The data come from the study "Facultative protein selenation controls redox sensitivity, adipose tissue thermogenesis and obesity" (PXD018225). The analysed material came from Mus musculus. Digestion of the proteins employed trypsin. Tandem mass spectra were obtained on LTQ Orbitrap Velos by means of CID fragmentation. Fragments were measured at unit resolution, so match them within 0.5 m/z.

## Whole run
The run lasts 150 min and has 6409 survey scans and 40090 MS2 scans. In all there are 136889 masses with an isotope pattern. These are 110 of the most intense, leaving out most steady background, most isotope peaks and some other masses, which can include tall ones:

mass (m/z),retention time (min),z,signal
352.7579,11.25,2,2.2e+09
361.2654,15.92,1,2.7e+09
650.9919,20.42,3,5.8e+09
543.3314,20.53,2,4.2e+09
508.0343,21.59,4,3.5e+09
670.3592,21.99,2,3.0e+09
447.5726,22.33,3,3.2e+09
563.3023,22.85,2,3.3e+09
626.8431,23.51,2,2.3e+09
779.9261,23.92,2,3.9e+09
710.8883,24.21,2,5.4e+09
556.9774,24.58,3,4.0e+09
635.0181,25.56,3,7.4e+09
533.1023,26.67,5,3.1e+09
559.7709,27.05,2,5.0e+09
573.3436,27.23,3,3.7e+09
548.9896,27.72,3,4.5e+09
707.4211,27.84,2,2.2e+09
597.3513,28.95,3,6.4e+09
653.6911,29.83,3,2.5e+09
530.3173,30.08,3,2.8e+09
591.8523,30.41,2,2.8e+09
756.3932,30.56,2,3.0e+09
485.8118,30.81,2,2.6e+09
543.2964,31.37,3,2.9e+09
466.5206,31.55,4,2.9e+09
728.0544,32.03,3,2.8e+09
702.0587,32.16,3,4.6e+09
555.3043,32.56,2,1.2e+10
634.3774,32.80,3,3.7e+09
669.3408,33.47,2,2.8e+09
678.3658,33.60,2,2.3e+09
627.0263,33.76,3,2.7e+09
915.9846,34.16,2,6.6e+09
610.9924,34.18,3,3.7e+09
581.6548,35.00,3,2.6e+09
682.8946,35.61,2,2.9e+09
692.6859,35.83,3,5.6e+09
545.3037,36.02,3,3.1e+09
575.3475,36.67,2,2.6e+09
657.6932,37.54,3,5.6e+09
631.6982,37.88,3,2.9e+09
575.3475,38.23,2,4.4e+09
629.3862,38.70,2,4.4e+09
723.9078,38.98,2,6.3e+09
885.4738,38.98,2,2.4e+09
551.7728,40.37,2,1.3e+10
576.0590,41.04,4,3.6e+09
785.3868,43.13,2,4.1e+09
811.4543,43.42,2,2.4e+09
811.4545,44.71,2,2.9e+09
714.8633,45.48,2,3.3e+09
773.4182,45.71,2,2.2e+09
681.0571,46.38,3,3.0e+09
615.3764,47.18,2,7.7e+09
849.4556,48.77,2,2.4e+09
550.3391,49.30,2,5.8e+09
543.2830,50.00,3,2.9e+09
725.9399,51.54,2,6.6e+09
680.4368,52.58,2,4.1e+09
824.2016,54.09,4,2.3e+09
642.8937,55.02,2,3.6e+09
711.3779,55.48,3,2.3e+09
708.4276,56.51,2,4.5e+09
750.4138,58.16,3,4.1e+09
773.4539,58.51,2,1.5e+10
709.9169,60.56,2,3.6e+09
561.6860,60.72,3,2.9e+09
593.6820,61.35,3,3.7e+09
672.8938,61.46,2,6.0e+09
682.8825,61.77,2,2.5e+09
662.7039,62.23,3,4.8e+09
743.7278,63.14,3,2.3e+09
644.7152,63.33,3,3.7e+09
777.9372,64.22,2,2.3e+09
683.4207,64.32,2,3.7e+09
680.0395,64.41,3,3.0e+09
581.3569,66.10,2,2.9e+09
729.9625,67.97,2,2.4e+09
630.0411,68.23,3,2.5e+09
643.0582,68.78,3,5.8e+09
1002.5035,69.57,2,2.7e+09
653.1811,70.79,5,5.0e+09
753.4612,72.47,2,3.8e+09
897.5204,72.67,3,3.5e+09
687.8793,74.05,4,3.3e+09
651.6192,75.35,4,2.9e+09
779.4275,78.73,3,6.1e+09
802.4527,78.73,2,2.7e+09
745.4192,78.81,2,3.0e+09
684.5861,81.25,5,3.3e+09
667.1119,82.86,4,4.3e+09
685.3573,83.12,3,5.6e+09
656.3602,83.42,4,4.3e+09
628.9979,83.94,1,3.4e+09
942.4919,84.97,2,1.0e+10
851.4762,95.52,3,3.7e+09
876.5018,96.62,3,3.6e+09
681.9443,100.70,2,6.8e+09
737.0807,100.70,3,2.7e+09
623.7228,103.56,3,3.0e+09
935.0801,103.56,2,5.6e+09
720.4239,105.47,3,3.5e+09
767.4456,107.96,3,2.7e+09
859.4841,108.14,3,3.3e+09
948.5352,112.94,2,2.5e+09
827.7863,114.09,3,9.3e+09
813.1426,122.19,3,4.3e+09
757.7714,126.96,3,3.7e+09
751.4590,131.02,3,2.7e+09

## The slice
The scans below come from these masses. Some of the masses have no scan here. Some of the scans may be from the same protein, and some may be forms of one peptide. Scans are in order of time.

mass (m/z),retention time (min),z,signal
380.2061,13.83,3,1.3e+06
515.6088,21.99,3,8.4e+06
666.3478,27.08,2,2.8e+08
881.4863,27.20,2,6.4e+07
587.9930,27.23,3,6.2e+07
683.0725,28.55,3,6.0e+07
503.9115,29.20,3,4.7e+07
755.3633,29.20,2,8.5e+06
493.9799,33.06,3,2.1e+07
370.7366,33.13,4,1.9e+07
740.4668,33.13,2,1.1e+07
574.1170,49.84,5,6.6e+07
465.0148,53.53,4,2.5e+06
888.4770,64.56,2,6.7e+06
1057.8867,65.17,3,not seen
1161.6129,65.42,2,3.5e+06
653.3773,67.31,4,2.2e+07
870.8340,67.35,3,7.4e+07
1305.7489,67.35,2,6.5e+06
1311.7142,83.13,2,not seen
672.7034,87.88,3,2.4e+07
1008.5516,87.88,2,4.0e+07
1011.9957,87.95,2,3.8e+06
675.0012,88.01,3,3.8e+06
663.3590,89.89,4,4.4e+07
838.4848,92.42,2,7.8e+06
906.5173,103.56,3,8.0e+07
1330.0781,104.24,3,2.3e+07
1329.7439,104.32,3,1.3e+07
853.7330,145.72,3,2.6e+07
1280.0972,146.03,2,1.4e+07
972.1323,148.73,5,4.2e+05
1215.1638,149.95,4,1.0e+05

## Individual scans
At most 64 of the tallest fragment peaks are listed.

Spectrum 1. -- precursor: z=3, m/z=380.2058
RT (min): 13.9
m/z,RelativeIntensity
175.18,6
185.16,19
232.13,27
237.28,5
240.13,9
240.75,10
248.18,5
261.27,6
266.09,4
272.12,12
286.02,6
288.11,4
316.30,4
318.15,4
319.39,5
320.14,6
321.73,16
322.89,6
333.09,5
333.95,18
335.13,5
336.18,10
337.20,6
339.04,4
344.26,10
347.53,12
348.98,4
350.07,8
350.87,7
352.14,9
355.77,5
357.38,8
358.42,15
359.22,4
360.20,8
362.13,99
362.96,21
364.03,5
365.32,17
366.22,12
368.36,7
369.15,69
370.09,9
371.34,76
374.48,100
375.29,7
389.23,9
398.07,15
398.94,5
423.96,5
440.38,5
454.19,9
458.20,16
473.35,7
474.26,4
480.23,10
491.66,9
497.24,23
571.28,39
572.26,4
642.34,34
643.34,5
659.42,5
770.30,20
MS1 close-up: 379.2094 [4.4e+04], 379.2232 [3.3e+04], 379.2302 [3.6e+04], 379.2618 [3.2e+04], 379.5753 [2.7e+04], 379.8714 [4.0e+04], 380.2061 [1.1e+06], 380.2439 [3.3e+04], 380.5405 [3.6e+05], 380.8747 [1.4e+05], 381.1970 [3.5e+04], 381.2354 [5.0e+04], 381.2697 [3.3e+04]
First choice: [+229.1629]-C[+125.0477]LAQHGR
Reliability: 99%
Protein: Fatty acid synthase (Fasn, P19096)
Peak identities: 175.18: y1, 185.16: y3(2+), 232.13: y2, 352.14: y3-NH3, 369.15: y3, 370.09: y3 13C, 374.48: precursor-H2O(3+), 454.19: b5(2+), 458.20: b1, 480.23: y4-NH3, 497.24: y4, 571.28: b2, 572.26: b2 13C, 642.34: b3, 643.34: b3 13C, 770.30: b4

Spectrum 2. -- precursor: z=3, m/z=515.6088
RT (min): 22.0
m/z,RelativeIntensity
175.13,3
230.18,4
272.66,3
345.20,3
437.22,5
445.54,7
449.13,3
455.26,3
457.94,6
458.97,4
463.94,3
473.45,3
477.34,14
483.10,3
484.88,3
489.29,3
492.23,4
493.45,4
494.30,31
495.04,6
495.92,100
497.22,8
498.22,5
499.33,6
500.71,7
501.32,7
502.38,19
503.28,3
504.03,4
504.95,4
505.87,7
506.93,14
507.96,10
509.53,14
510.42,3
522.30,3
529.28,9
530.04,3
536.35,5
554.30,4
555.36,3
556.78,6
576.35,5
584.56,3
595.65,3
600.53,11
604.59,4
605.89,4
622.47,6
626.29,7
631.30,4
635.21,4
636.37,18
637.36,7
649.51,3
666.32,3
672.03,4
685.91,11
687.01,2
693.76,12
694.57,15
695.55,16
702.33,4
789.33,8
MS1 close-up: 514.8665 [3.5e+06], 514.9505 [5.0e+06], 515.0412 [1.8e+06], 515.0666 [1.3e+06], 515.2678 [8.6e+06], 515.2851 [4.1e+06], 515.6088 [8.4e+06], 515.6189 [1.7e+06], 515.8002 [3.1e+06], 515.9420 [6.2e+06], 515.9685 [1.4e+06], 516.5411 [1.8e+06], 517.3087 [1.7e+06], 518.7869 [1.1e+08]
First choice: [+229.1629]-GREALSAEC[+125.0477]VR
Reliability: 99%
Protein: Tyrosine--tRNA ligase, mitochondrial (Yars2, Q8BYL4)
Peak identities: 175.13: y1, 502.38: y3, 503.28: y3 13C, 631.30: y4, 636.37: b9(2+), 685.91: b10(2+), 702.33: y5, 789.33: y6

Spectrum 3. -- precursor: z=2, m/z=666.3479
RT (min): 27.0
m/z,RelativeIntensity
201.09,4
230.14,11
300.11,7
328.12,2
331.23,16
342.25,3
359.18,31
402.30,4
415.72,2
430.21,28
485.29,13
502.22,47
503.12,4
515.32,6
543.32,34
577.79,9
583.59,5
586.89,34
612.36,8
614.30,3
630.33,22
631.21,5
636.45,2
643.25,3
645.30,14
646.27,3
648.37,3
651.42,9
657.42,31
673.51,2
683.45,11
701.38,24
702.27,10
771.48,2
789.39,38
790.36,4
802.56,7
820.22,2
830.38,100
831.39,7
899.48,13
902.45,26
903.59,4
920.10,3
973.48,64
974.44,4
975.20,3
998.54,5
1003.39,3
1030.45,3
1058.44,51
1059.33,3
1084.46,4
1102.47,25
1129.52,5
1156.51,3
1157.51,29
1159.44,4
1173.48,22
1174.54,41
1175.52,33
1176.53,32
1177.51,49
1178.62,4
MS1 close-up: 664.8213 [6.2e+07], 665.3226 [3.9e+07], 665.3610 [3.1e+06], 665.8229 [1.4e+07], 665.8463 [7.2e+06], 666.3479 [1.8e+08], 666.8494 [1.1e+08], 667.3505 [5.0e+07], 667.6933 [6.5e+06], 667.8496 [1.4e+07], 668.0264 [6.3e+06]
Compared with scan 2, the neutral mass is about 213.12 Da lighter. Shared peaks include that scan's y3, y5 and y6.
First choice: [+229.1629]-EALSAEC[+125.0477]VR
Reliability: 99%
Protein: Tyrosine--tRNA ligase, mitochondrial (Yars2, Q8BYL4)
Peak identities: 331.23: a1, 359.18: b1, 402.30: a2, 430.21: b2, 502.22: y3, 503.12: y3 13C, 515.32: a3, 543.32: b3, 612.36: b4-H2O, 614.30: y4-NH3, 630.33: b4, 657.42: precursor-H2O(2+), 683.45: b5-H2O, 701.38: b5, 702.27: y5, 789.39: y6, 790.36: y6 13C, 830.38: b6, 831.39: b6 13C, 902.45: y7, 903.59: y7 13C, 973.48: y8, 974.44: y8 13C, 1030.45: a7, 1058.44: b7, 1059.33: b7 13C, 1129.52: a8, 1157.51: b8

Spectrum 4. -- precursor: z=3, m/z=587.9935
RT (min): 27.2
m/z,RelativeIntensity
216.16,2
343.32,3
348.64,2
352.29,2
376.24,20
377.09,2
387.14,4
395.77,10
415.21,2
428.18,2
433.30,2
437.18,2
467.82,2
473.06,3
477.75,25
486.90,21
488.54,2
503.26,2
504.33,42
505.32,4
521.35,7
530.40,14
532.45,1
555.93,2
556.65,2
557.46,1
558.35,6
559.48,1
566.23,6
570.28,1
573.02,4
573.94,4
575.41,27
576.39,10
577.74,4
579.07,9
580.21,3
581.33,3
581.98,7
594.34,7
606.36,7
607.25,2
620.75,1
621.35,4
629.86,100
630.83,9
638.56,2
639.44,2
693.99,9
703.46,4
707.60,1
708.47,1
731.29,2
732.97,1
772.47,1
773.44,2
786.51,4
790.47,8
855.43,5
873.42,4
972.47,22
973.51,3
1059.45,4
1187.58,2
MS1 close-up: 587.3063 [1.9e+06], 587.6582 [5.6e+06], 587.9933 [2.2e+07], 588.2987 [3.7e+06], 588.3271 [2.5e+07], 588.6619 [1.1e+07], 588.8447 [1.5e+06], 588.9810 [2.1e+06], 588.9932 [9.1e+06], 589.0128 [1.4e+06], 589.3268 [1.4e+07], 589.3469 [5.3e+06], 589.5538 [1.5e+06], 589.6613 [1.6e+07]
First choice: [+229.1629]-TGVAC[+125.0477]SVSQAQK[+229.1629]
Reliability: 99%
Protein: Large ribosomal subunit protein uL6 (Rpl9, P51410)
Peak identities: 376.24: y1, 377.09: y1 13C, 395.77: y5(2+), 428.18: b6-H2O(2+), 437.18: b6(2+), 477.75: b7-H2O(2+), 486.90: b7(2+), 504.33: y2, 505.32: y2 13C, 521.35: b8-H2O(2+), 530.40: b8(2+) or a4, 575.41: y3, 576.39: y3 13C, 629.86: b10(2+), 693.99: b11(2+), 703.46: y4, 773.44: y5-NH3, 786.51: b5, 790.47: y5, 855.43: b6-H2O, 873.42: b6, 972.47: b7, 973.51: b7 13C, 1059.45: b8, 1187.58: b9

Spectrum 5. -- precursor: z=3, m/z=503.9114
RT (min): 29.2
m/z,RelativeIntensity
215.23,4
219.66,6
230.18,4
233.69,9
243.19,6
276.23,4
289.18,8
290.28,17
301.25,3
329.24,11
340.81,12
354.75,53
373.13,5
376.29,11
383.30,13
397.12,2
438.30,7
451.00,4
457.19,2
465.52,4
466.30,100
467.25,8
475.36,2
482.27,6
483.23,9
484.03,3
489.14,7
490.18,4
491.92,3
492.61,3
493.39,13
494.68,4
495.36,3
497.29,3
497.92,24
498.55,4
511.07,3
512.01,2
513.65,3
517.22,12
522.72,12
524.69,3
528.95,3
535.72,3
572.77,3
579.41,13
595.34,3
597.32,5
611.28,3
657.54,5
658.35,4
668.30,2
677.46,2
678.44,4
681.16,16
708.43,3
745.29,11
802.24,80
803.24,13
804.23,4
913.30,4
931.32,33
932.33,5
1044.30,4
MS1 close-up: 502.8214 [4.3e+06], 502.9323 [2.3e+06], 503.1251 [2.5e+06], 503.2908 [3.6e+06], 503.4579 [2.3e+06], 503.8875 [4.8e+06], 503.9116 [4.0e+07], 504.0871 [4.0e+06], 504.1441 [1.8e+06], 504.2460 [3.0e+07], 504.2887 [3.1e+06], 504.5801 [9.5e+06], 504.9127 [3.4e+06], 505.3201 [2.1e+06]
First choice: [+229.1629]-VHLEGC[+125.0477]C[+125.0477]GGR
Reliability: 99%
Protein: Peptidyl-prolyl cis-trans isomerase FKBP5 (Fkbp5, Q64378)
Peak identities: 233.69: b2(2+), 289.18: y3, 290.28: b3(2+), 301.25: a1, 329.24: b1, 354.75: b4(2+), 373.13: y5(2+), 383.30: b5(2+), 438.30: a2, 466.30: b2 or y7(2+), 497.29: b6(2+), 517.22: y4, 522.72: y8(2+), 579.41: b3, 611.28: b7(2+), 668.30: b9(2+), 708.43: b4, 745.29: y5, 802.24: y6, 803.24: y6 13C, 913.30: y7-H2O, 931.32: y7, 932.33: y7 13C

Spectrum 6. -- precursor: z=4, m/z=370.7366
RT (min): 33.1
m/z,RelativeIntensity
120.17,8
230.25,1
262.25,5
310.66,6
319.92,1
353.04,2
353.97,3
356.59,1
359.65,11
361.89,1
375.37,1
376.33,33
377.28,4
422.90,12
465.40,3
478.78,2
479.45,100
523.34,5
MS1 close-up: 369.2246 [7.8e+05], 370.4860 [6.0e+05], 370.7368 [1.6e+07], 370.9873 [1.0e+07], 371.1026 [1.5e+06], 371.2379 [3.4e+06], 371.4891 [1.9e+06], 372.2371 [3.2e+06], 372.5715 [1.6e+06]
First choice: [+229.1629]-HLHLNIFK[+229.1629]
Reliability: 95%
Protein: Cholinephosphotransferase 1 (Chpt1, Q8C025)
Peak identities: 120.17: immonium F, 262.25: y2(2+), 376.33: y1, 377.28: y1 13C, 422.90: b5(2+), 479.45: b6(2+), 523.34: y2

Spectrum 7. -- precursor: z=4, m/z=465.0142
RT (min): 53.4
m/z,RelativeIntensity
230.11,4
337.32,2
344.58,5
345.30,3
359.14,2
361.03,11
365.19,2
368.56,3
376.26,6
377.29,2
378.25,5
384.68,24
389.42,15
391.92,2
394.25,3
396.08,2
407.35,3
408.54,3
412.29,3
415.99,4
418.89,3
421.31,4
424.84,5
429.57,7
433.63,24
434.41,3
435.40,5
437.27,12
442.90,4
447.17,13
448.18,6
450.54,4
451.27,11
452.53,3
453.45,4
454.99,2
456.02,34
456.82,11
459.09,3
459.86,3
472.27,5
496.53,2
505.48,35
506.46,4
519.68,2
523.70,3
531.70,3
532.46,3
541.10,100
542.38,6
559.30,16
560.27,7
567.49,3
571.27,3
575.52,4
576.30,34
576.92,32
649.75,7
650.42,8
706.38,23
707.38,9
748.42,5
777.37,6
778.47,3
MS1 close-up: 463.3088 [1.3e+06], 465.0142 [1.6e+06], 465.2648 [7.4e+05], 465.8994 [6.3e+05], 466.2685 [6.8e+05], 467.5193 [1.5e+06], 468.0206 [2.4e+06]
First choice: [+229.1629]-ELSFAAVSFYHK[+229.1629]
Reliability: 99%
Protein: Fatty acid synthase (Fasn, P19096)
Peak identities: 361.03: y7(3+), 376.26: y1, 384.68: y8(3+), 389.42: b5(2+), 433.63: y9(3+), 456.02: y5(2+), 472.27: b2, 505.48: y6(2+), 541.10: y7(2+), 559.30: b3, 560.27: b3 13C, 576.30: y8(2+), 706.38: b4, 707.38: b4 13C, 777.37: b5, 778.47: b5 13C

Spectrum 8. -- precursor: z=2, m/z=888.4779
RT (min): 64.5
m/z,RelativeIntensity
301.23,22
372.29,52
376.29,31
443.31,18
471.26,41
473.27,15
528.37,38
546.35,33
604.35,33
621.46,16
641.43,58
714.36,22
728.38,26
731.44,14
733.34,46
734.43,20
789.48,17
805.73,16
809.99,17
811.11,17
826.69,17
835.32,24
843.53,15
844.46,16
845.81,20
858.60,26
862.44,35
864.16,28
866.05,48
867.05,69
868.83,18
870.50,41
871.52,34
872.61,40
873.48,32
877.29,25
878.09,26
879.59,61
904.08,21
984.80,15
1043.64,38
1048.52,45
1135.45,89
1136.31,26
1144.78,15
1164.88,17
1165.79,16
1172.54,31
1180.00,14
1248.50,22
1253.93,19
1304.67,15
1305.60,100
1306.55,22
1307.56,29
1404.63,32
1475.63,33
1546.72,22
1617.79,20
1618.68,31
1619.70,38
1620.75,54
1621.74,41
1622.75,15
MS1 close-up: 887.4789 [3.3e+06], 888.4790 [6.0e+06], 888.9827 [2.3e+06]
First choice: [+229.1629]-AAVGLSWEEC[+125.0477]K[+229.1629]
Reliability: 99%
Protein: Fatty acid synthase (Fasn, P19096)
Peak identities: 301.23: b1, 372.29: b2, 376.29: y1, 443.31: a3, 471.26: b3, 528.37: b4, 604.35: y2, 641.43: b5, 728.38: b6, 733.34: y3, 734.43: y3 13C, 844.46: y4-H2O, 862.44: y4, 879.59: precursor-H2O(2+), 1043.64: b8, 1048.52: y5, 1135.45: y6, 1136.31: y6 13C, 1172.54: b9, 1248.50: y7, 1305.60: y8, 1306.55: y8 13C, 1404.63: y9, 1475.63: y10

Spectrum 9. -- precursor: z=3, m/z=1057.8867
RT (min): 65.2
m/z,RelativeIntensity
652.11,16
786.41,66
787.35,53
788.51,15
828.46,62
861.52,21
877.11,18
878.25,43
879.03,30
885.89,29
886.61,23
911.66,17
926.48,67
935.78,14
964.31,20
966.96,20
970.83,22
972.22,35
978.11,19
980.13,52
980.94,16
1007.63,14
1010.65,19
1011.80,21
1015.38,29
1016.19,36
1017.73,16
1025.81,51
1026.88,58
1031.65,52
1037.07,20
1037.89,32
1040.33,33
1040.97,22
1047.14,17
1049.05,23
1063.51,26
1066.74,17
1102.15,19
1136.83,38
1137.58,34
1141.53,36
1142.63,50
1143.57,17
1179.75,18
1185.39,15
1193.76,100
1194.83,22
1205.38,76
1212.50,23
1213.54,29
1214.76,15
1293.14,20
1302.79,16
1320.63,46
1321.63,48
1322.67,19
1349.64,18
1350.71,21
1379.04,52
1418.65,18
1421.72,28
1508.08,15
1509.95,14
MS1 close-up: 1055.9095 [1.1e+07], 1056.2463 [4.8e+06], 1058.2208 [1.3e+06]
First choice: [+229.1629]-GPHLVQSDGTVPFWAHAGN[+0.9840]AIPSADQIR
Reliability: 80%
Close rivals: another sequence or form [20%]
Protein: Protein ERGIC-53 (Lman1, Q9D0F3), if the peptide is right
Peak identities: 786.41: y7, 828.46: b22(3+), 861.52: b6, 878.25: y16(2+), 911.66: b15(2+), 926.48: y17(2+), 980.13: b16(2+), 1015.38: b17(2+), 1026.88: y19(2+), 1063.51: b8, 1136.83: b20(2+), 1142.63: y11, 1143.57: y11 13C, 1193.76: b21(2+), 1213.54: y12, 1302.79: b11-H2O, 1320.63: b11, 1321.63: b24(2+), 1350.71: y13, 1379.04: b25(2+), 1421.72: y14

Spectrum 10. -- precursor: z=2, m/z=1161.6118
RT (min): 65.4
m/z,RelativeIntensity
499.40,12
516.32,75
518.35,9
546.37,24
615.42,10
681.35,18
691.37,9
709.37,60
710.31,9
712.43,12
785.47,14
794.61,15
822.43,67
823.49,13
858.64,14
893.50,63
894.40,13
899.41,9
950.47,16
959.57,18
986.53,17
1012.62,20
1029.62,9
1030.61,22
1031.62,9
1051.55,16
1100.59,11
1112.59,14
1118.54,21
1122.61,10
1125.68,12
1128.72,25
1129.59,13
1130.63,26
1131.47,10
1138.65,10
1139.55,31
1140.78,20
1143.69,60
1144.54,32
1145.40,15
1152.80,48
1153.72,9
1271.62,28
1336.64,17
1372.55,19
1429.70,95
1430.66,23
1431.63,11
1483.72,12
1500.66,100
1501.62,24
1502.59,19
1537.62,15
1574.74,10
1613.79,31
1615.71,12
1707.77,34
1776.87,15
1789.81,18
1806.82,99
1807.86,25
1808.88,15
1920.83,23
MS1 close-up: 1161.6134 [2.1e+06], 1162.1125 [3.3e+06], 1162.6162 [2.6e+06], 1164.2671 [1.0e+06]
First choice: [+229.1629]-ATGSYIAGTNGNSNGLVPMLR
Reliability: 99%
Protein: Ribonucleoside-diphosphate reductase large subunit (Rrm1, P07742)
Peak identities: 516.32: y4, 518.35: a4, 546.37: b4, 615.42: y5, 681.35: a5, 691.37: b5-H2O, 709.37: b5, 710.31: b5 13C, 785.47: y7, 822.43: b6, 823.49: b6 13C, 893.50: b7, 894.40: b7 13C, 899.41: y8, 950.47: b8, 986.53: y9, 1051.55: b9, 1100.59: y10, 1152.80: precursor-H2O(2+), 1271.62: y12, 1336.64: b12, 1372.55: y13, 1429.70: y14, 1430.66: y14 13C, 1483.72: y15-NH3, 1500.66: y15, 1501.62: y15 13C, 1537.62: b14, 1613.79: y16, 1707.77: b16, 1776.87: y17, 1789.81: b17-NH3, 1806.82: b17, 1807.86: b17 13C, 1920.83: y19

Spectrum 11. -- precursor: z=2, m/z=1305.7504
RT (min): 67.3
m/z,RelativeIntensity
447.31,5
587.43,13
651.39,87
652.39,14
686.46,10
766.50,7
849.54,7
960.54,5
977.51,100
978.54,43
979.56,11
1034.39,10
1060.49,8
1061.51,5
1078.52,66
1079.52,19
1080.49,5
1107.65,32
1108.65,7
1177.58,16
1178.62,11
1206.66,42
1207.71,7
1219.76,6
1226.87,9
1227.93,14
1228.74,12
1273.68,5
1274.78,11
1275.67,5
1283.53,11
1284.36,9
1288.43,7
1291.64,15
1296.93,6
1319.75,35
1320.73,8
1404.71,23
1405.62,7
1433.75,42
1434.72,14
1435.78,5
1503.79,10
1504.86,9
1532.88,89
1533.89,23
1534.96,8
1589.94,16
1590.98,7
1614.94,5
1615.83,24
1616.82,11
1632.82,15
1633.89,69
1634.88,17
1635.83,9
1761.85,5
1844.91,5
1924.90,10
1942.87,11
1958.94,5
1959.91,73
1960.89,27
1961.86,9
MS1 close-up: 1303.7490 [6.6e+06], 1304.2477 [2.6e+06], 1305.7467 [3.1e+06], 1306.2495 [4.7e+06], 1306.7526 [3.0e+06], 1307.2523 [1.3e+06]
First choice: [+229.1629]-K[+229.1629]VYEEVLNVTPNDGFAK[+229.1629]
Reliability: 99%
Protein: Aspartyl/asparaginyl beta-hydroxylase (Asph, Q8BSY0)
Peak identities: 447.31: y2, 587.43: b1, 651.39: y4, 652.39: y4 13C, 686.46: b2, 766.50: y5, 849.54: b3, 977.51: y7, 1060.49: y8-H2O, 1078.52: y8, 1079.52: y8 13C, 1107.65: b5, 1108.65: b5 13C, 1177.58: y9, 1178.62: y9 13C, 1206.66: b6, 1207.71: b6 13C, 1273.68: y10-H2O, 1291.64: y10, 1296.93: precursor-H2O(2+), 1319.75: b7, 1320.73: b7 13C, 1404.71: y11, 1405.62: y11 13C, 1433.75: b8, 1434.72: b8 13C, 1503.79: y12, 1504.86: y12 13C, 1532.88: b9, 1533.89: b9 13C, 1614.94: y13-H2O, 1615.83: y13-NH3 or b10-H2O, 1632.82: y13, 1633.89: b10, 1634.88: b10 13C, 1761.85: y14, 1844.91: b12, 1924.90: y15, 1959.91: b13, 1960.89: b13 13C

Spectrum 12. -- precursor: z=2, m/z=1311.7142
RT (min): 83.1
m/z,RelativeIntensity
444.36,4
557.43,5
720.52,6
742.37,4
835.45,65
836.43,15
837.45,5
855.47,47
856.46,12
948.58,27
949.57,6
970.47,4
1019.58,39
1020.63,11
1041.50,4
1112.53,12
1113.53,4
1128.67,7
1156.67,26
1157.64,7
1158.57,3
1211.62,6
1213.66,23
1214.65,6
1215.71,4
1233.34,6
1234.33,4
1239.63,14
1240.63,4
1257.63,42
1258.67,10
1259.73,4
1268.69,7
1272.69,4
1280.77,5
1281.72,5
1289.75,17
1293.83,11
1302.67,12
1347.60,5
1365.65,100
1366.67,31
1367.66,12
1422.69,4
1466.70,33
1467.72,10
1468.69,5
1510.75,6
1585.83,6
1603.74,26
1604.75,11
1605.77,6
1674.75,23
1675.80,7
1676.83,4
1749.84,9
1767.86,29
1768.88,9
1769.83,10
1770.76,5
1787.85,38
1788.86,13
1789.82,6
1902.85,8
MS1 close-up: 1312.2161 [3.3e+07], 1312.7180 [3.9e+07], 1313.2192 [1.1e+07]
First choice: [+229.1629]-LTLYDIAHTPGVAADLSHIETR
Reliability: 99%
Protein: Malate dehydrogenase, mitochondrial (Mdh2, P08249)
Peak identities: 444.36: b2, 557.43: b3, 720.52: b4, 742.37: y6, 835.45: b5, 836.43: b5 13C, 855.47: y7, 856.46: y7 13C, 948.58: b6, 949.57: b6 13C, 970.47: y8, 1019.58: b7, 1020.63: b7 13C, 1041.50: y9, 1112.53: y10, 1113.53: y10 13C, 1128.67: a8, 1156.67: b8, 1157.64: b8 13C, 1211.62: y11, 1239.63: b9-H2O, 1257.63: b9, 1258.67: b9 13C, 1268.69: y12, 1302.67: precursor-H2O(2+), 1347.60: y13-H2O, 1365.65: y13, 1366.67: y13 13C, 1466.70: y14, 1467.72: y14 13C, 1510.75: b12, 1585.83: y15-H2O, 1603.74: y15, 1604.75: y15 13C, 1674.75: y16, 1675.80: y16 13C, 1749.84: b15-H2O, 1767.86: b15, 1768.88: b15 13C, 1787.85: y17, 1788.86: y17 13C, 1902.85: y18

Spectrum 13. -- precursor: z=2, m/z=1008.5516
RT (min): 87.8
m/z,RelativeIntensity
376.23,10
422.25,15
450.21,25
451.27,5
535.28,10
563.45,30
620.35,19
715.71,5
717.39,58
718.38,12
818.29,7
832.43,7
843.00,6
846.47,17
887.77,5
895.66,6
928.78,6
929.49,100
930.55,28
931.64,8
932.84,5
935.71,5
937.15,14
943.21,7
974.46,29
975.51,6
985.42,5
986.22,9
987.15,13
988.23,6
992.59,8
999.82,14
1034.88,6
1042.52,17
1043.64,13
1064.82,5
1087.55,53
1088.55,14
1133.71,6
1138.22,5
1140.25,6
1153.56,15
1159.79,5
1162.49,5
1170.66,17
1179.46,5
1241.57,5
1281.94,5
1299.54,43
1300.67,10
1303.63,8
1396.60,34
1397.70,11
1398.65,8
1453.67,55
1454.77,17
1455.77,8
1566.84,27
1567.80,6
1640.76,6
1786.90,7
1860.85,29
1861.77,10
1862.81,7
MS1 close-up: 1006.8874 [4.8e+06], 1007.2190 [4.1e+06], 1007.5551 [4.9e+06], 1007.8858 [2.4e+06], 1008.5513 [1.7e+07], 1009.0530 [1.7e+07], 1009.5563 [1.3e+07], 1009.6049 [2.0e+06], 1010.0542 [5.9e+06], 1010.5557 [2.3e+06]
First choice: [+229.1629]-GYLGPEQLPDC[+125.0477]LK[+229.1629]
Reliability: 99%
Protein: Malate dehydrogenase, mitochondrial (Mdh2, P08249)
Peak identities: 376.23: y1, 422.25: a2, 450.21: b2, 451.27: b2 13C, 535.28: a3, 563.45: b3, 620.35: b4, 717.39: y3 or b5, 832.43: y4, 846.47: b6, 929.49: y5, 930.55: y5 13C, 974.46: b7, 975.51: b7 13C, 999.82: precursor-H2O(2+), 1042.52: y6, 1043.64: y6 13C, 1087.55: b8, 1088.55: b8 13C, 1153.56: y7-NH3, 1170.66: y7, 1299.54: y8, 1300.67: y8 13C, 1396.60: y9, 1397.70: y9 13C, 1453.67: y10, 1454.77: y10 13C, 1566.84: y11, 1567.80: y11 13C, 1640.76: b12

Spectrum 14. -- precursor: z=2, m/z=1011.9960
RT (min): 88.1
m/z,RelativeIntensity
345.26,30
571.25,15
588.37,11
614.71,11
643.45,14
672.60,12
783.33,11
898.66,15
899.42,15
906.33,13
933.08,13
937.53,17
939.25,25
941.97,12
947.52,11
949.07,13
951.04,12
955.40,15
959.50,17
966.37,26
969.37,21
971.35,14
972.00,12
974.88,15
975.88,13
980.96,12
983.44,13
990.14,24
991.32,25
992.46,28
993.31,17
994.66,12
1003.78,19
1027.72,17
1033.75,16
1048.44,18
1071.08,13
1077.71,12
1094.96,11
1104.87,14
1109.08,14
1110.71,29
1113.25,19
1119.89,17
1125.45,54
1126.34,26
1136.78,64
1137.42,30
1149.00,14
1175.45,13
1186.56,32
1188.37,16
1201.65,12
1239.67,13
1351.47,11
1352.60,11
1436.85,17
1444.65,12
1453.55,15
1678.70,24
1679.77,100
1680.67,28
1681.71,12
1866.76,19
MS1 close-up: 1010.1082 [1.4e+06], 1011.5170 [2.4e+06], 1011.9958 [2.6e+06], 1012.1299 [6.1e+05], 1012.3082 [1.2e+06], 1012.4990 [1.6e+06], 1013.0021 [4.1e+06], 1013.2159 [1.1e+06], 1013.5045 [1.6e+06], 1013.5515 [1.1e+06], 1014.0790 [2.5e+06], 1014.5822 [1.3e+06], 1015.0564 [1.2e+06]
First choice: [+229.1629]-DPETLLGYSMVGC[+125.0477]QR
Reliability: 90%
Protein: Fatty acid synthase (Fasn, P19096)
Peak identities: 345.26: b1, 571.25: b3, 588.37: y4, 898.66: b6, 937.53: b7-H2O, 955.40: b7, 1003.78: precursor-NH3(2+), 1125.45: y9, 1126.34: y9 13C, 1351.47: y11, 1352.60: y11 13C, 1678.70: y14

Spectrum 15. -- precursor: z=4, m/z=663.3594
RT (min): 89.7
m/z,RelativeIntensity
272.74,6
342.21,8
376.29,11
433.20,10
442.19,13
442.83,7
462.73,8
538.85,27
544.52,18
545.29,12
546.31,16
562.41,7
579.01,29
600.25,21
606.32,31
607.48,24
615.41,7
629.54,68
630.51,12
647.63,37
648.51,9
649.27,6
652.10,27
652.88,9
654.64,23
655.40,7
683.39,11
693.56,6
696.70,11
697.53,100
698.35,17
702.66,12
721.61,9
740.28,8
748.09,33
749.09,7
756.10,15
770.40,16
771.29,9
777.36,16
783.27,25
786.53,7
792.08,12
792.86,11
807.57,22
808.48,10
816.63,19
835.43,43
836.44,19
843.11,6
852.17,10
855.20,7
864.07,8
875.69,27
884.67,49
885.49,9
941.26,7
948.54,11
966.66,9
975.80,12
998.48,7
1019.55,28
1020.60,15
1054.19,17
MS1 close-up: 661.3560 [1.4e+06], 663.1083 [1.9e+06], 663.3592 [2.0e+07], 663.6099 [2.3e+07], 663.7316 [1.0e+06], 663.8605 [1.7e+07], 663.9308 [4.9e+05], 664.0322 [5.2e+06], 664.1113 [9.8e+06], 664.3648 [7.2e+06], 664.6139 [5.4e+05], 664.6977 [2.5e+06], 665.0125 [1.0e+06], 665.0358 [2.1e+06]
Compared with scan 12, this peptide measures about 27.99 Da heavier. Shared peaks include scan 12's b5, b6 and b7. Shifted by that mass: scan 12's y6 to 770.40, y8 to 998.48.
First choice: [+229.1629]-LTLYDIAHTPGVAADLSHIET[+27.9949]R
Reliability: 85%
Close rivals: another sequence or form [15%]
Protein: Malate dehydrogenase, mitochondrial (Mdh2, P08249)
Peak identities: 342.21: y5(2+), 433.20: y3, 546.31: y4, 579.01: b8(2+), 606.32: y17(3+), 629.54: b9(2+), 683.39: y5, 697.53: y13(2+), 740.28: b19(3+), 748.09: y14(2+), 756.10: b12(2+), 770.40: y6, 771.29: y6 13C, 816.63: y15(2+), 835.43: b5, 836.44: b5 13C, 843.11: y16-H2O(2+), 852.17: y16(2+), 875.69: b15-H2O(2+), 884.67: b15(2+), 941.26: b16(2+), 948.54: b6, 998.48: y8, 1019.55: b7, 1020.60: b7 13C

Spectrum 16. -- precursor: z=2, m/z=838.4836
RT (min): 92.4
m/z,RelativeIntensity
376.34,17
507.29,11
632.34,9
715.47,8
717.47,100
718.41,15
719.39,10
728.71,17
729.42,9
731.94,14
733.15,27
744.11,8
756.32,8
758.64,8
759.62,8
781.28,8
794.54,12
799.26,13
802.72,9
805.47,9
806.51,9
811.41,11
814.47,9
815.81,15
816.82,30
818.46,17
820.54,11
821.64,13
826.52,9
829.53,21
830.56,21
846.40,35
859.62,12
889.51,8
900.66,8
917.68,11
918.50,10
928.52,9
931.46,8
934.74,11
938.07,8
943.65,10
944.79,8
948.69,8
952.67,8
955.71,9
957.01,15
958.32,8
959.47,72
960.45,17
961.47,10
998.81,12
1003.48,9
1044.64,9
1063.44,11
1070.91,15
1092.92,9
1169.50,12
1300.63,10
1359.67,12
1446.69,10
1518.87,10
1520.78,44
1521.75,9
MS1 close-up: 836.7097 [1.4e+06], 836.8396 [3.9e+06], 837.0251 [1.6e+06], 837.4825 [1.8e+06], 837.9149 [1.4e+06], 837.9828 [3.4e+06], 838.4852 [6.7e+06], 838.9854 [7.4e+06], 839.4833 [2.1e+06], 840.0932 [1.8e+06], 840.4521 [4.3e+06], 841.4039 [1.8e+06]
First choice: [+229.1629]-SSC[+125.0477]TIIPLMK[+229.1629]
Reliability: 99%
Protein: Fatty acid synthase (Fasn, P19096)
Peak identities: 376.34: y1, 507.29: y2, 632.34: b3, 717.47: y4, 718.41: y4 13C, 733.15: b4, 829.53: precursor-H2O(2+), 830.56: y5, 846.40: b5, 943.65: y6, 959.47: b6, 960.45: b6 13C, 1044.64: y7, 1169.50: b8, 1300.63: b9, 1359.67: y9

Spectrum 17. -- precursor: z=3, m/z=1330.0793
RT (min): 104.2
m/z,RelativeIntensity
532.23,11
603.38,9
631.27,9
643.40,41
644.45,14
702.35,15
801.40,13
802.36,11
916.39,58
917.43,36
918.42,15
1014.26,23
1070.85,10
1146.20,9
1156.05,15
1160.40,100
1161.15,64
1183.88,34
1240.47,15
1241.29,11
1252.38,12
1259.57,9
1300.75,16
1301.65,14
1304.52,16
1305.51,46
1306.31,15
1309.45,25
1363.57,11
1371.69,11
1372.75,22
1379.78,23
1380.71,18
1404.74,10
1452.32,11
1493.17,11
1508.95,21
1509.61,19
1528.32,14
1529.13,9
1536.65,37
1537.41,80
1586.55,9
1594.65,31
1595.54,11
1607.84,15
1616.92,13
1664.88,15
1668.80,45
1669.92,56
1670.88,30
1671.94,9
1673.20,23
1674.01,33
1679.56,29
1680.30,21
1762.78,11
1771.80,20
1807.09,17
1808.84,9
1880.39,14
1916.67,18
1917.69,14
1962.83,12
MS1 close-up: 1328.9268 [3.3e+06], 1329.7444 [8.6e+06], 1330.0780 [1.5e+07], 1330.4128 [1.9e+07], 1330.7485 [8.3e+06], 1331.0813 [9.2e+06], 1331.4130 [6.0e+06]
First choice: [+229.1629]-STNVAVDSGGFDELGGLLK[+229.1629]PTVASQ[+0.9840]NQSLPVAK[+229.1629]
Reliability: 35%
Close rivals: [+229.1629]-STNVAVDSGGFDELGGLLK[+229.1629]PTVASQN[+0.9840]QSLPVAK[+229.1629] [30%]; [+229.1629]-STNVAVDSGGFDELGGLLK[+229.1629]PTVASQNQ[+0.9840]SLPVAK[+229.1629] [10%]; another sequence or form [25%]
Protein: Phosphatidylinositol-binding clathrin assembly protein (Picalm, Q7M6Y3), if the peptide is right
Peak identities (best match): 532.23: b3, 603.38: a4, 631.27: b4, 643.40: y4, 644.45: y4 13C, 702.35: b5, 801.40: b6, 916.39: b7, 917.43: b7 13C, 1014.26: y15(2+), 1070.85: y16(2+), 1156.05: y18(2+), 1160.40: b19(2+), 1183.88: y19(2+), 1259.57: b21(2+), 1305.51: y21(2+), 1372.75: y11, 1379.78: b12, 1380.71: b12 13C, 1452.32: b25(2+), 1493.17: y25(2+), 1509.61: b26(2+), 1536.65: y26(2+), 1594.65: y27(2+), 1607.84: b28-H2O(2+), 1616.92: b28(2+), 1669.92: y14, 1670.88: y14 13C, 1673.20: b29(2+), 1679.56: y29(2+), 1771.80: b31(2+), 1807.09: b32(2+)

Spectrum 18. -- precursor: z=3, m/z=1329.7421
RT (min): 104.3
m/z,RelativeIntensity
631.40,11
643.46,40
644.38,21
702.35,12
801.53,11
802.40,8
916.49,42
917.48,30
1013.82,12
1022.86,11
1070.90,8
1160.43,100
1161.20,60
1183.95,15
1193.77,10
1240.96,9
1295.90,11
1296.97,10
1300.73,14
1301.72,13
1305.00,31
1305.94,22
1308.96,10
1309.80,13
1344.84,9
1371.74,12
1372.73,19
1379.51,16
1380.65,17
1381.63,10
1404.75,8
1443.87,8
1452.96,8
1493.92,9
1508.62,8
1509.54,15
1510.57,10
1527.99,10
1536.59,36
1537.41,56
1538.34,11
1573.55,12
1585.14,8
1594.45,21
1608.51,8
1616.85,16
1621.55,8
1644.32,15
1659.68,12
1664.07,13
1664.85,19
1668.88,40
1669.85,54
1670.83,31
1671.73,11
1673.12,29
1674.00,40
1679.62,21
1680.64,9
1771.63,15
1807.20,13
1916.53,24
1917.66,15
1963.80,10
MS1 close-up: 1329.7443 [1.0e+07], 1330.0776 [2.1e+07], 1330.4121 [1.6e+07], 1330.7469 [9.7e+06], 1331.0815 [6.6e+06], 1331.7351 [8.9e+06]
First choice: [+229.1629]-STNVAVDSGGFDELGGLLK[+229.1629]PTVASQNQSLPVAK[+229.1629]
Reliability: 90%
Protein: Phosphatidylinositol-binding clathrin assembly protein (Picalm, Q7M6Y3)
Peak identities: 631.40: b4, 643.46: y4, 644.38: y4 13C, 702.35: b5, 801.53: b6, 916.49: b7, 917.48: b7 13C, 1013.82: y15(2+), 1160.43: b19(2+), 1183.95: y19(2+), 1295.90: y21-H2O(2+), 1300.73: y10, 1301.72: y10 13C, 1305.00: y21(2+), 1308.96: b22(2+), 1371.74: y11, 1452.96: y12-H2O, 1508.62: b13, 1536.59: y26(2+), 1616.85: b28(2+), 1621.55: b14, 1664.07: b29-H2O(2+), 1668.88: y14, 1669.85: y29-H2O(2+), 1673.12: b29(2+)

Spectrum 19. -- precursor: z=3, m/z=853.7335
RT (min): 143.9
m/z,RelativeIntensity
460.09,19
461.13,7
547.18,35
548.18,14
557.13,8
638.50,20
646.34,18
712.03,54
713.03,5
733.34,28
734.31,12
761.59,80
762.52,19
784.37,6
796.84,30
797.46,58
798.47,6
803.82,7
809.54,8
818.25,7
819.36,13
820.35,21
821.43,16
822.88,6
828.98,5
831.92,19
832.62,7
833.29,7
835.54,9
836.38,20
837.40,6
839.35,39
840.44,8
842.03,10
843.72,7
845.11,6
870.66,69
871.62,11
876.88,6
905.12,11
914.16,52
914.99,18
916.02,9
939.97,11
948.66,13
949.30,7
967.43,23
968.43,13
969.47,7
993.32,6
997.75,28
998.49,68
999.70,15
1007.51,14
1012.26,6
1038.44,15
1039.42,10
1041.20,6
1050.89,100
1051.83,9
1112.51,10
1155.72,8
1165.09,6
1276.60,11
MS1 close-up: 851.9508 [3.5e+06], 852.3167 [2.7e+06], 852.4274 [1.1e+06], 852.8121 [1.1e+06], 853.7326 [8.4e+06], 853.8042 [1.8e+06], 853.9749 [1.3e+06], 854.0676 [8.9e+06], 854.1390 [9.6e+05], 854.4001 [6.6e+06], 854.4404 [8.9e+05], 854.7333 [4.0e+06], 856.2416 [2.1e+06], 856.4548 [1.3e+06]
First choice: [+229.1629]-EAC[+125.0477]PELDYFVAFSSVSC[+125.0477]GR
Reliability: 90%
Protein: Fatty acid synthase (Fasn, P19096)
Peak identities: 460.09: y3, 461.13: y3 13C, 547.18: y4, 548.18: y4 13C, 646.34: y5, 712.03: b9(2+), 733.34: y6, 734.31: y6 13C, 761.59: b10(2+), 796.84: b11(2+), 820.35: y7, 870.66: b12(2+), 905.12: b13-H2O(2+), 914.16: b13(2+), 948.66: b14-H2O(2+), 967.43: y8, 968.43: y8 13C, 1038.44: y9, 1039.42: y9 13C, 1050.89: b16(2+), 1112.51: b7

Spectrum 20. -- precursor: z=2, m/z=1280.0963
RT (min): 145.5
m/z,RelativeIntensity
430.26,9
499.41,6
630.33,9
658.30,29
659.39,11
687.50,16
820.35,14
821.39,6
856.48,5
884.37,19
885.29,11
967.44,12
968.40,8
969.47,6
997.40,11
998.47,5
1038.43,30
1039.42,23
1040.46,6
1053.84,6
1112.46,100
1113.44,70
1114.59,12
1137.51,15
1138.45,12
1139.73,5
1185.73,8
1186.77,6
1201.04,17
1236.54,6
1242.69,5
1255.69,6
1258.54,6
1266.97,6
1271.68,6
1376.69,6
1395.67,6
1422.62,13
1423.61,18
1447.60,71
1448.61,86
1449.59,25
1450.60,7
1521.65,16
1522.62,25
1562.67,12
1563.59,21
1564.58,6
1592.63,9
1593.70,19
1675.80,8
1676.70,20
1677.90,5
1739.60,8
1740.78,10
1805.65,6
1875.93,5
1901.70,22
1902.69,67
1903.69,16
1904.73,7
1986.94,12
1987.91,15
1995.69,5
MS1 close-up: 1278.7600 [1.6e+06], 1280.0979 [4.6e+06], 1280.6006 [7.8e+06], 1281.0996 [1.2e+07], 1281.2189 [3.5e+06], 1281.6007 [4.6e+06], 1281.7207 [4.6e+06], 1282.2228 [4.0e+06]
Same neutral mass as scan 19, in a different charge state, but 2 min later. Shared peaks include scan 19's b7, y7, y8 and y9.
First choice: [+229.1629]-EAC[+125.0477]PELDYFVAFSSVSC[+125.0477]GR
Reliability: 99%
Protein: Fatty acid synthase (Fasn, P19096)
Peak identities: 430.26: b2, 630.33: a3, 658.30: b3, 659.39: b3 13C, 820.35: y7, 821.39: y7 13C, 856.48: a5, 884.37: b5, 885.29: b5 13C, 967.44: y8, 968.40: y8 13C, 997.40: b6, 998.47: b6 13C, 1038.43: y9, 1039.42: y9 13C, 1112.46: b7, 1113.44: b7 13C, 1137.51: y10, 1138.45: y10 13C, 1258.54: b8-NH3, 1422.62: b9, 1447.60: y12, 1521.65: b10, 1562.67: y13, 1592.63: b11, 1675.80: y14, 1901.70: y16

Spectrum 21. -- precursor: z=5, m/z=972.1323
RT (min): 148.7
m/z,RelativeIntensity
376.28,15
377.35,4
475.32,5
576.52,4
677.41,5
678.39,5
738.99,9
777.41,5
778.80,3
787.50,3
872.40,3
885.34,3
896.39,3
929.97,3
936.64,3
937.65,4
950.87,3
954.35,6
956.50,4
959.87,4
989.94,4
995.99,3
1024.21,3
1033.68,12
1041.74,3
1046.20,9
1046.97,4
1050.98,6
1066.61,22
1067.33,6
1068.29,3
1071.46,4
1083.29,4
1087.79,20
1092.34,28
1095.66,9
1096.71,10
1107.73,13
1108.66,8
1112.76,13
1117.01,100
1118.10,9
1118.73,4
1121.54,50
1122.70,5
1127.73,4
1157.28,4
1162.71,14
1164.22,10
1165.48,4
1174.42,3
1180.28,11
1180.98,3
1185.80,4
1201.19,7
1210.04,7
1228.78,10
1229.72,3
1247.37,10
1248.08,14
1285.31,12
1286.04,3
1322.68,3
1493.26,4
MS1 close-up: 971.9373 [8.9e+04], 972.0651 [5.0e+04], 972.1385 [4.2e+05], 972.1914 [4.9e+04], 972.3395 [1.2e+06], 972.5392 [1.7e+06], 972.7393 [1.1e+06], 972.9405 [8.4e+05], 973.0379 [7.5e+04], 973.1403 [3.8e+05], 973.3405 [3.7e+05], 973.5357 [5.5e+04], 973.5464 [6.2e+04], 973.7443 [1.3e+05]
First choice: [+229.1629]-TGVAC[+125.0477]SVSQAQK[+229.1629]DELILEGNDIELVSNSAALIQQATTVK[+229.1629]
Reliability: 90%
Protein: Large ribosomal subunit protein uL6 (Rpl9, P51410)
Peak identities: 376.28: y1, 377.35: y1 13C, 475.32: y2, 576.52: y3, 677.41: y4, 787.50: y13(2+), 929.97: b13(2+), 1107.73: b16(2+), 1164.22: b17(2+) or y20-NH3(2+), 1201.19: y21(2+), 1228.78: b18(2+), 1248.08: b19-H2O(2+)

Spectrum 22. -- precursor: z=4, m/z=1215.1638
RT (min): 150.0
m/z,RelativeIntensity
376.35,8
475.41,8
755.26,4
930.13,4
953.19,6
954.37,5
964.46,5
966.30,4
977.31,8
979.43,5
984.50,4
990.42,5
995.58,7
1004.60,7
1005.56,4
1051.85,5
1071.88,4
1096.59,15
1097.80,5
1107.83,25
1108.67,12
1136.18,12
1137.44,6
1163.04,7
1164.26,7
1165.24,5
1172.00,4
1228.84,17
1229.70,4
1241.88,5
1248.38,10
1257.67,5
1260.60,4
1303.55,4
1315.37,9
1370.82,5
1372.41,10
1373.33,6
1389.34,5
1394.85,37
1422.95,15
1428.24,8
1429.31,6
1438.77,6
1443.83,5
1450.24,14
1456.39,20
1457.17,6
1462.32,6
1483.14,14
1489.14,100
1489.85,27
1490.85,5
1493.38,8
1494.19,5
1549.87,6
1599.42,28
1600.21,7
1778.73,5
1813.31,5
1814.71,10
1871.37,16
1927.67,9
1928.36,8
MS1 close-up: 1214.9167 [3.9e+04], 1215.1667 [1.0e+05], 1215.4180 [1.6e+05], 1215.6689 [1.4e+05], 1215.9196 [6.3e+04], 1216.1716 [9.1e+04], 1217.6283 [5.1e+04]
First choice: [+229.1629]-TGVAC[+125.0477]SVSQAQK[+229.1629]DELILEGN[+0.9840]DIELVSNSAALIQQATTVK[+229.1629]
Reliability: 30%
Close rivals: [+229.1629]-TGVAC[+125.0477]SVSQ[+0.9840]AQK[+229.1629]DELILEGNDIELVSNSAALIQQATTVK[+229.1629] [25%]; [+229.1629]-TGVAC[+125.0477]SVSQAQ[+0.9840]K[+229.1629]DELILEGNDIELVSNSAALIQQATTVK[+229.1629] [25%]; another sequence or form [20%]
Protein: Large ribosomal subunit protein uL6 (Rpl9, P51410), if the peptide is right
Peak identities (best match): 376.35: y1, 475.41: y2, 930.13: b13(2+), 1004.60: y7, 1005.56: y7 13C, 1107.83: b16(2+), 1228.84: b18(2+), 1248.38: b19-H2O(2+), 1372.41: b21(2+), 1493.38: b23(2+), 1549.87: b24(2+), 1599.42: b25(2+), 1814.71: b30(2+), 1871.37: b31(2+), 1927.67: b32(2+)

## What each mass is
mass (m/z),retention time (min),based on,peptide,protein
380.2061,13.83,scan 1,[+229.1629]-C[+125.0477]LAQHGR,Fasn
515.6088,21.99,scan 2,[+229.1629]-GREALSAEC[+125.0477]VR,Yars2
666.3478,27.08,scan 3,[+229.1629]-EALSAEC[+125.0477]VR,Yars2
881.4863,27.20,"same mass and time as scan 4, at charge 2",[+229.1629]-TGVAC[+125.0477]SVSQAQK[+229.1629],Rpl9
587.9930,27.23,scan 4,[+229.1629]-TGVAC[+125.0477]SVSQAQK[+229.1629],Rpl9
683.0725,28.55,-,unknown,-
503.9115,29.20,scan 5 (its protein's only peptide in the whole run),[+229.1629]-VHLEGC[+125.0477]C[+125.0477]GGR,Fkbp5 (rests on one peptide)
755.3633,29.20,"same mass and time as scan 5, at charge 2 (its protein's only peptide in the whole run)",[+229.1629]-VHLEGC[+125.0477]C[+125.0477]GGR,Fkbp5 (rests on one peptide)
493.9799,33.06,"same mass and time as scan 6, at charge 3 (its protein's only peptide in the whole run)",[+229.1629]-HLHLNIFK[+229.1629],Chpt1 (rests on one peptide)
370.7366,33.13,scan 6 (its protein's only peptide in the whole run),[+229.1629]-HLHLNIFK[+229.1629],Chpt1 (rests on one peptide)
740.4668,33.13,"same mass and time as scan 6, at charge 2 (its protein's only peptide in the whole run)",[+229.1629]-HLHLNIFK[+229.1629],Chpt1 (rests on one peptide)
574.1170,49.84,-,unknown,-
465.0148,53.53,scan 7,[+229.1629]-ELSFAAVSFYHK[+229.1629],Fasn
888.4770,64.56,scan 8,[+229.1629]-AAVGLSWEEC[+125.0477]K[+229.1629],Fasn
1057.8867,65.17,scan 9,[+229.1629]-GPHLVQSDGTVPFWAHAGN[+0.9840]AIPSADQIR (uncertain),"Lman1, if the peptide is right"
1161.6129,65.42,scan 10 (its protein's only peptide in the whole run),[+229.1629]-ATGSYIAGTNGNSNGLVPMLR,Rrm1 (rests on one peptide)
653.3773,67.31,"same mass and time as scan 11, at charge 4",[+229.1629]-K[+229.1629]VYEEVLNVTPNDGFAK[+229.1629],Asph
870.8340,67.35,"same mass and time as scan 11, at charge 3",[+229.1629]-K[+229.1629]VYEEVLNVTPNDGFAK[+229.1629],Asph
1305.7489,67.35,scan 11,[+229.1629]-K[+229.1629]VYEEVLNVTPNDGFAK[+229.1629],Asph
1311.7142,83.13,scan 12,[+229.1629]-LTLYDIAHTPGVAADLSHIETR,Mdh2
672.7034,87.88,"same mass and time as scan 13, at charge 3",[+229.1629]-GYLGPEQLPDC[+125.0477]LK[+229.1629],Mdh2
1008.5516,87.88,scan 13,[+229.1629]-GYLGPEQLPDC[+125.0477]LK[+229.1629],Mdh2
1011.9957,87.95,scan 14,[+229.1629]-DPETLLGYSMVGC[+125.0477]QR,Fasn
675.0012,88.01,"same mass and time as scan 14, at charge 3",[+229.1629]-DPETLLGYSMVGC[+125.0477]QR,Fasn
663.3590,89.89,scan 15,[+229.1629]-LTLYDIAHTPGVAADLSHIET[+27.9949]R,Mdh2
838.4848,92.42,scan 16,[+229.1629]-SSC[+125.0477]TIIPLMK[+229.1629],Fasn
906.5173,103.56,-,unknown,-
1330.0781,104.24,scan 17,[+229.1629]-STNVAVDSGGFDELGGLLK[+229.1629]PTVASQ[+0.9840]NQSLPVAK[+229.1629] (only a guess),"Picalm, if the peptide is right"
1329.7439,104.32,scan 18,[+229.1629]-STNVAVDSGGFDELGGLLK[+229.1629]PTVASQNQSLPVAK[+229.1629],Picalm
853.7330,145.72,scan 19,[+229.1629]-EAC[+125.0477]PELDYFVAFSSVSC[+125.0477]GR,Fasn
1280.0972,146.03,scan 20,[+229.1629]-EAC[+125.0477]PELDYFVAFSSVSC[+125.0477]GR,Fasn
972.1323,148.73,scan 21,[+229.1629]-TGVAC[+125.0477]SVSQAQK[+229.1629]DELILEGNDIELVSNSAALIQQATTVK[+229.1629],Rpl9
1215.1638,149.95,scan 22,[+229.1629]-TGVAC[+125.0477]SVSQAQK[+229.1629]DELILEGN[+0.9840]DIELVSNSAALIQQATTVK[+229.1629] (only a guess),"Rpl9, if the peptide is right"

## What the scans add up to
- Scans 1, 7, 8, 14, 16, 19 and 20: 6 peptides of Fatty acid synthase (Fasn, P19096). These scans cover residues 123-137, 621-631, 777-786, 1752-1758, 2001-2019 and 2408-2419 of its 2504 residues.
- Scans 2 and 3: 2 peptides of Tyrosine--tRNA ligase, mitochondrial (Yars2, Q8BYL4). These scans cover residues 123-133 of its 472 residues.
- Scans 4 and 21: 2 peptides of Large ribosomal subunit protein uL6 (Rpl9, P51410). These scans cover residues 130-168 of its 192 residues. Scan 22 may belong here too.
- Scans 12, 13 and 15: 2 peptides of Malate dehydrogenase, mitochondrial (Mdh2, P08249). These scans cover residues 53-74 and 79-91 of its 338 residues.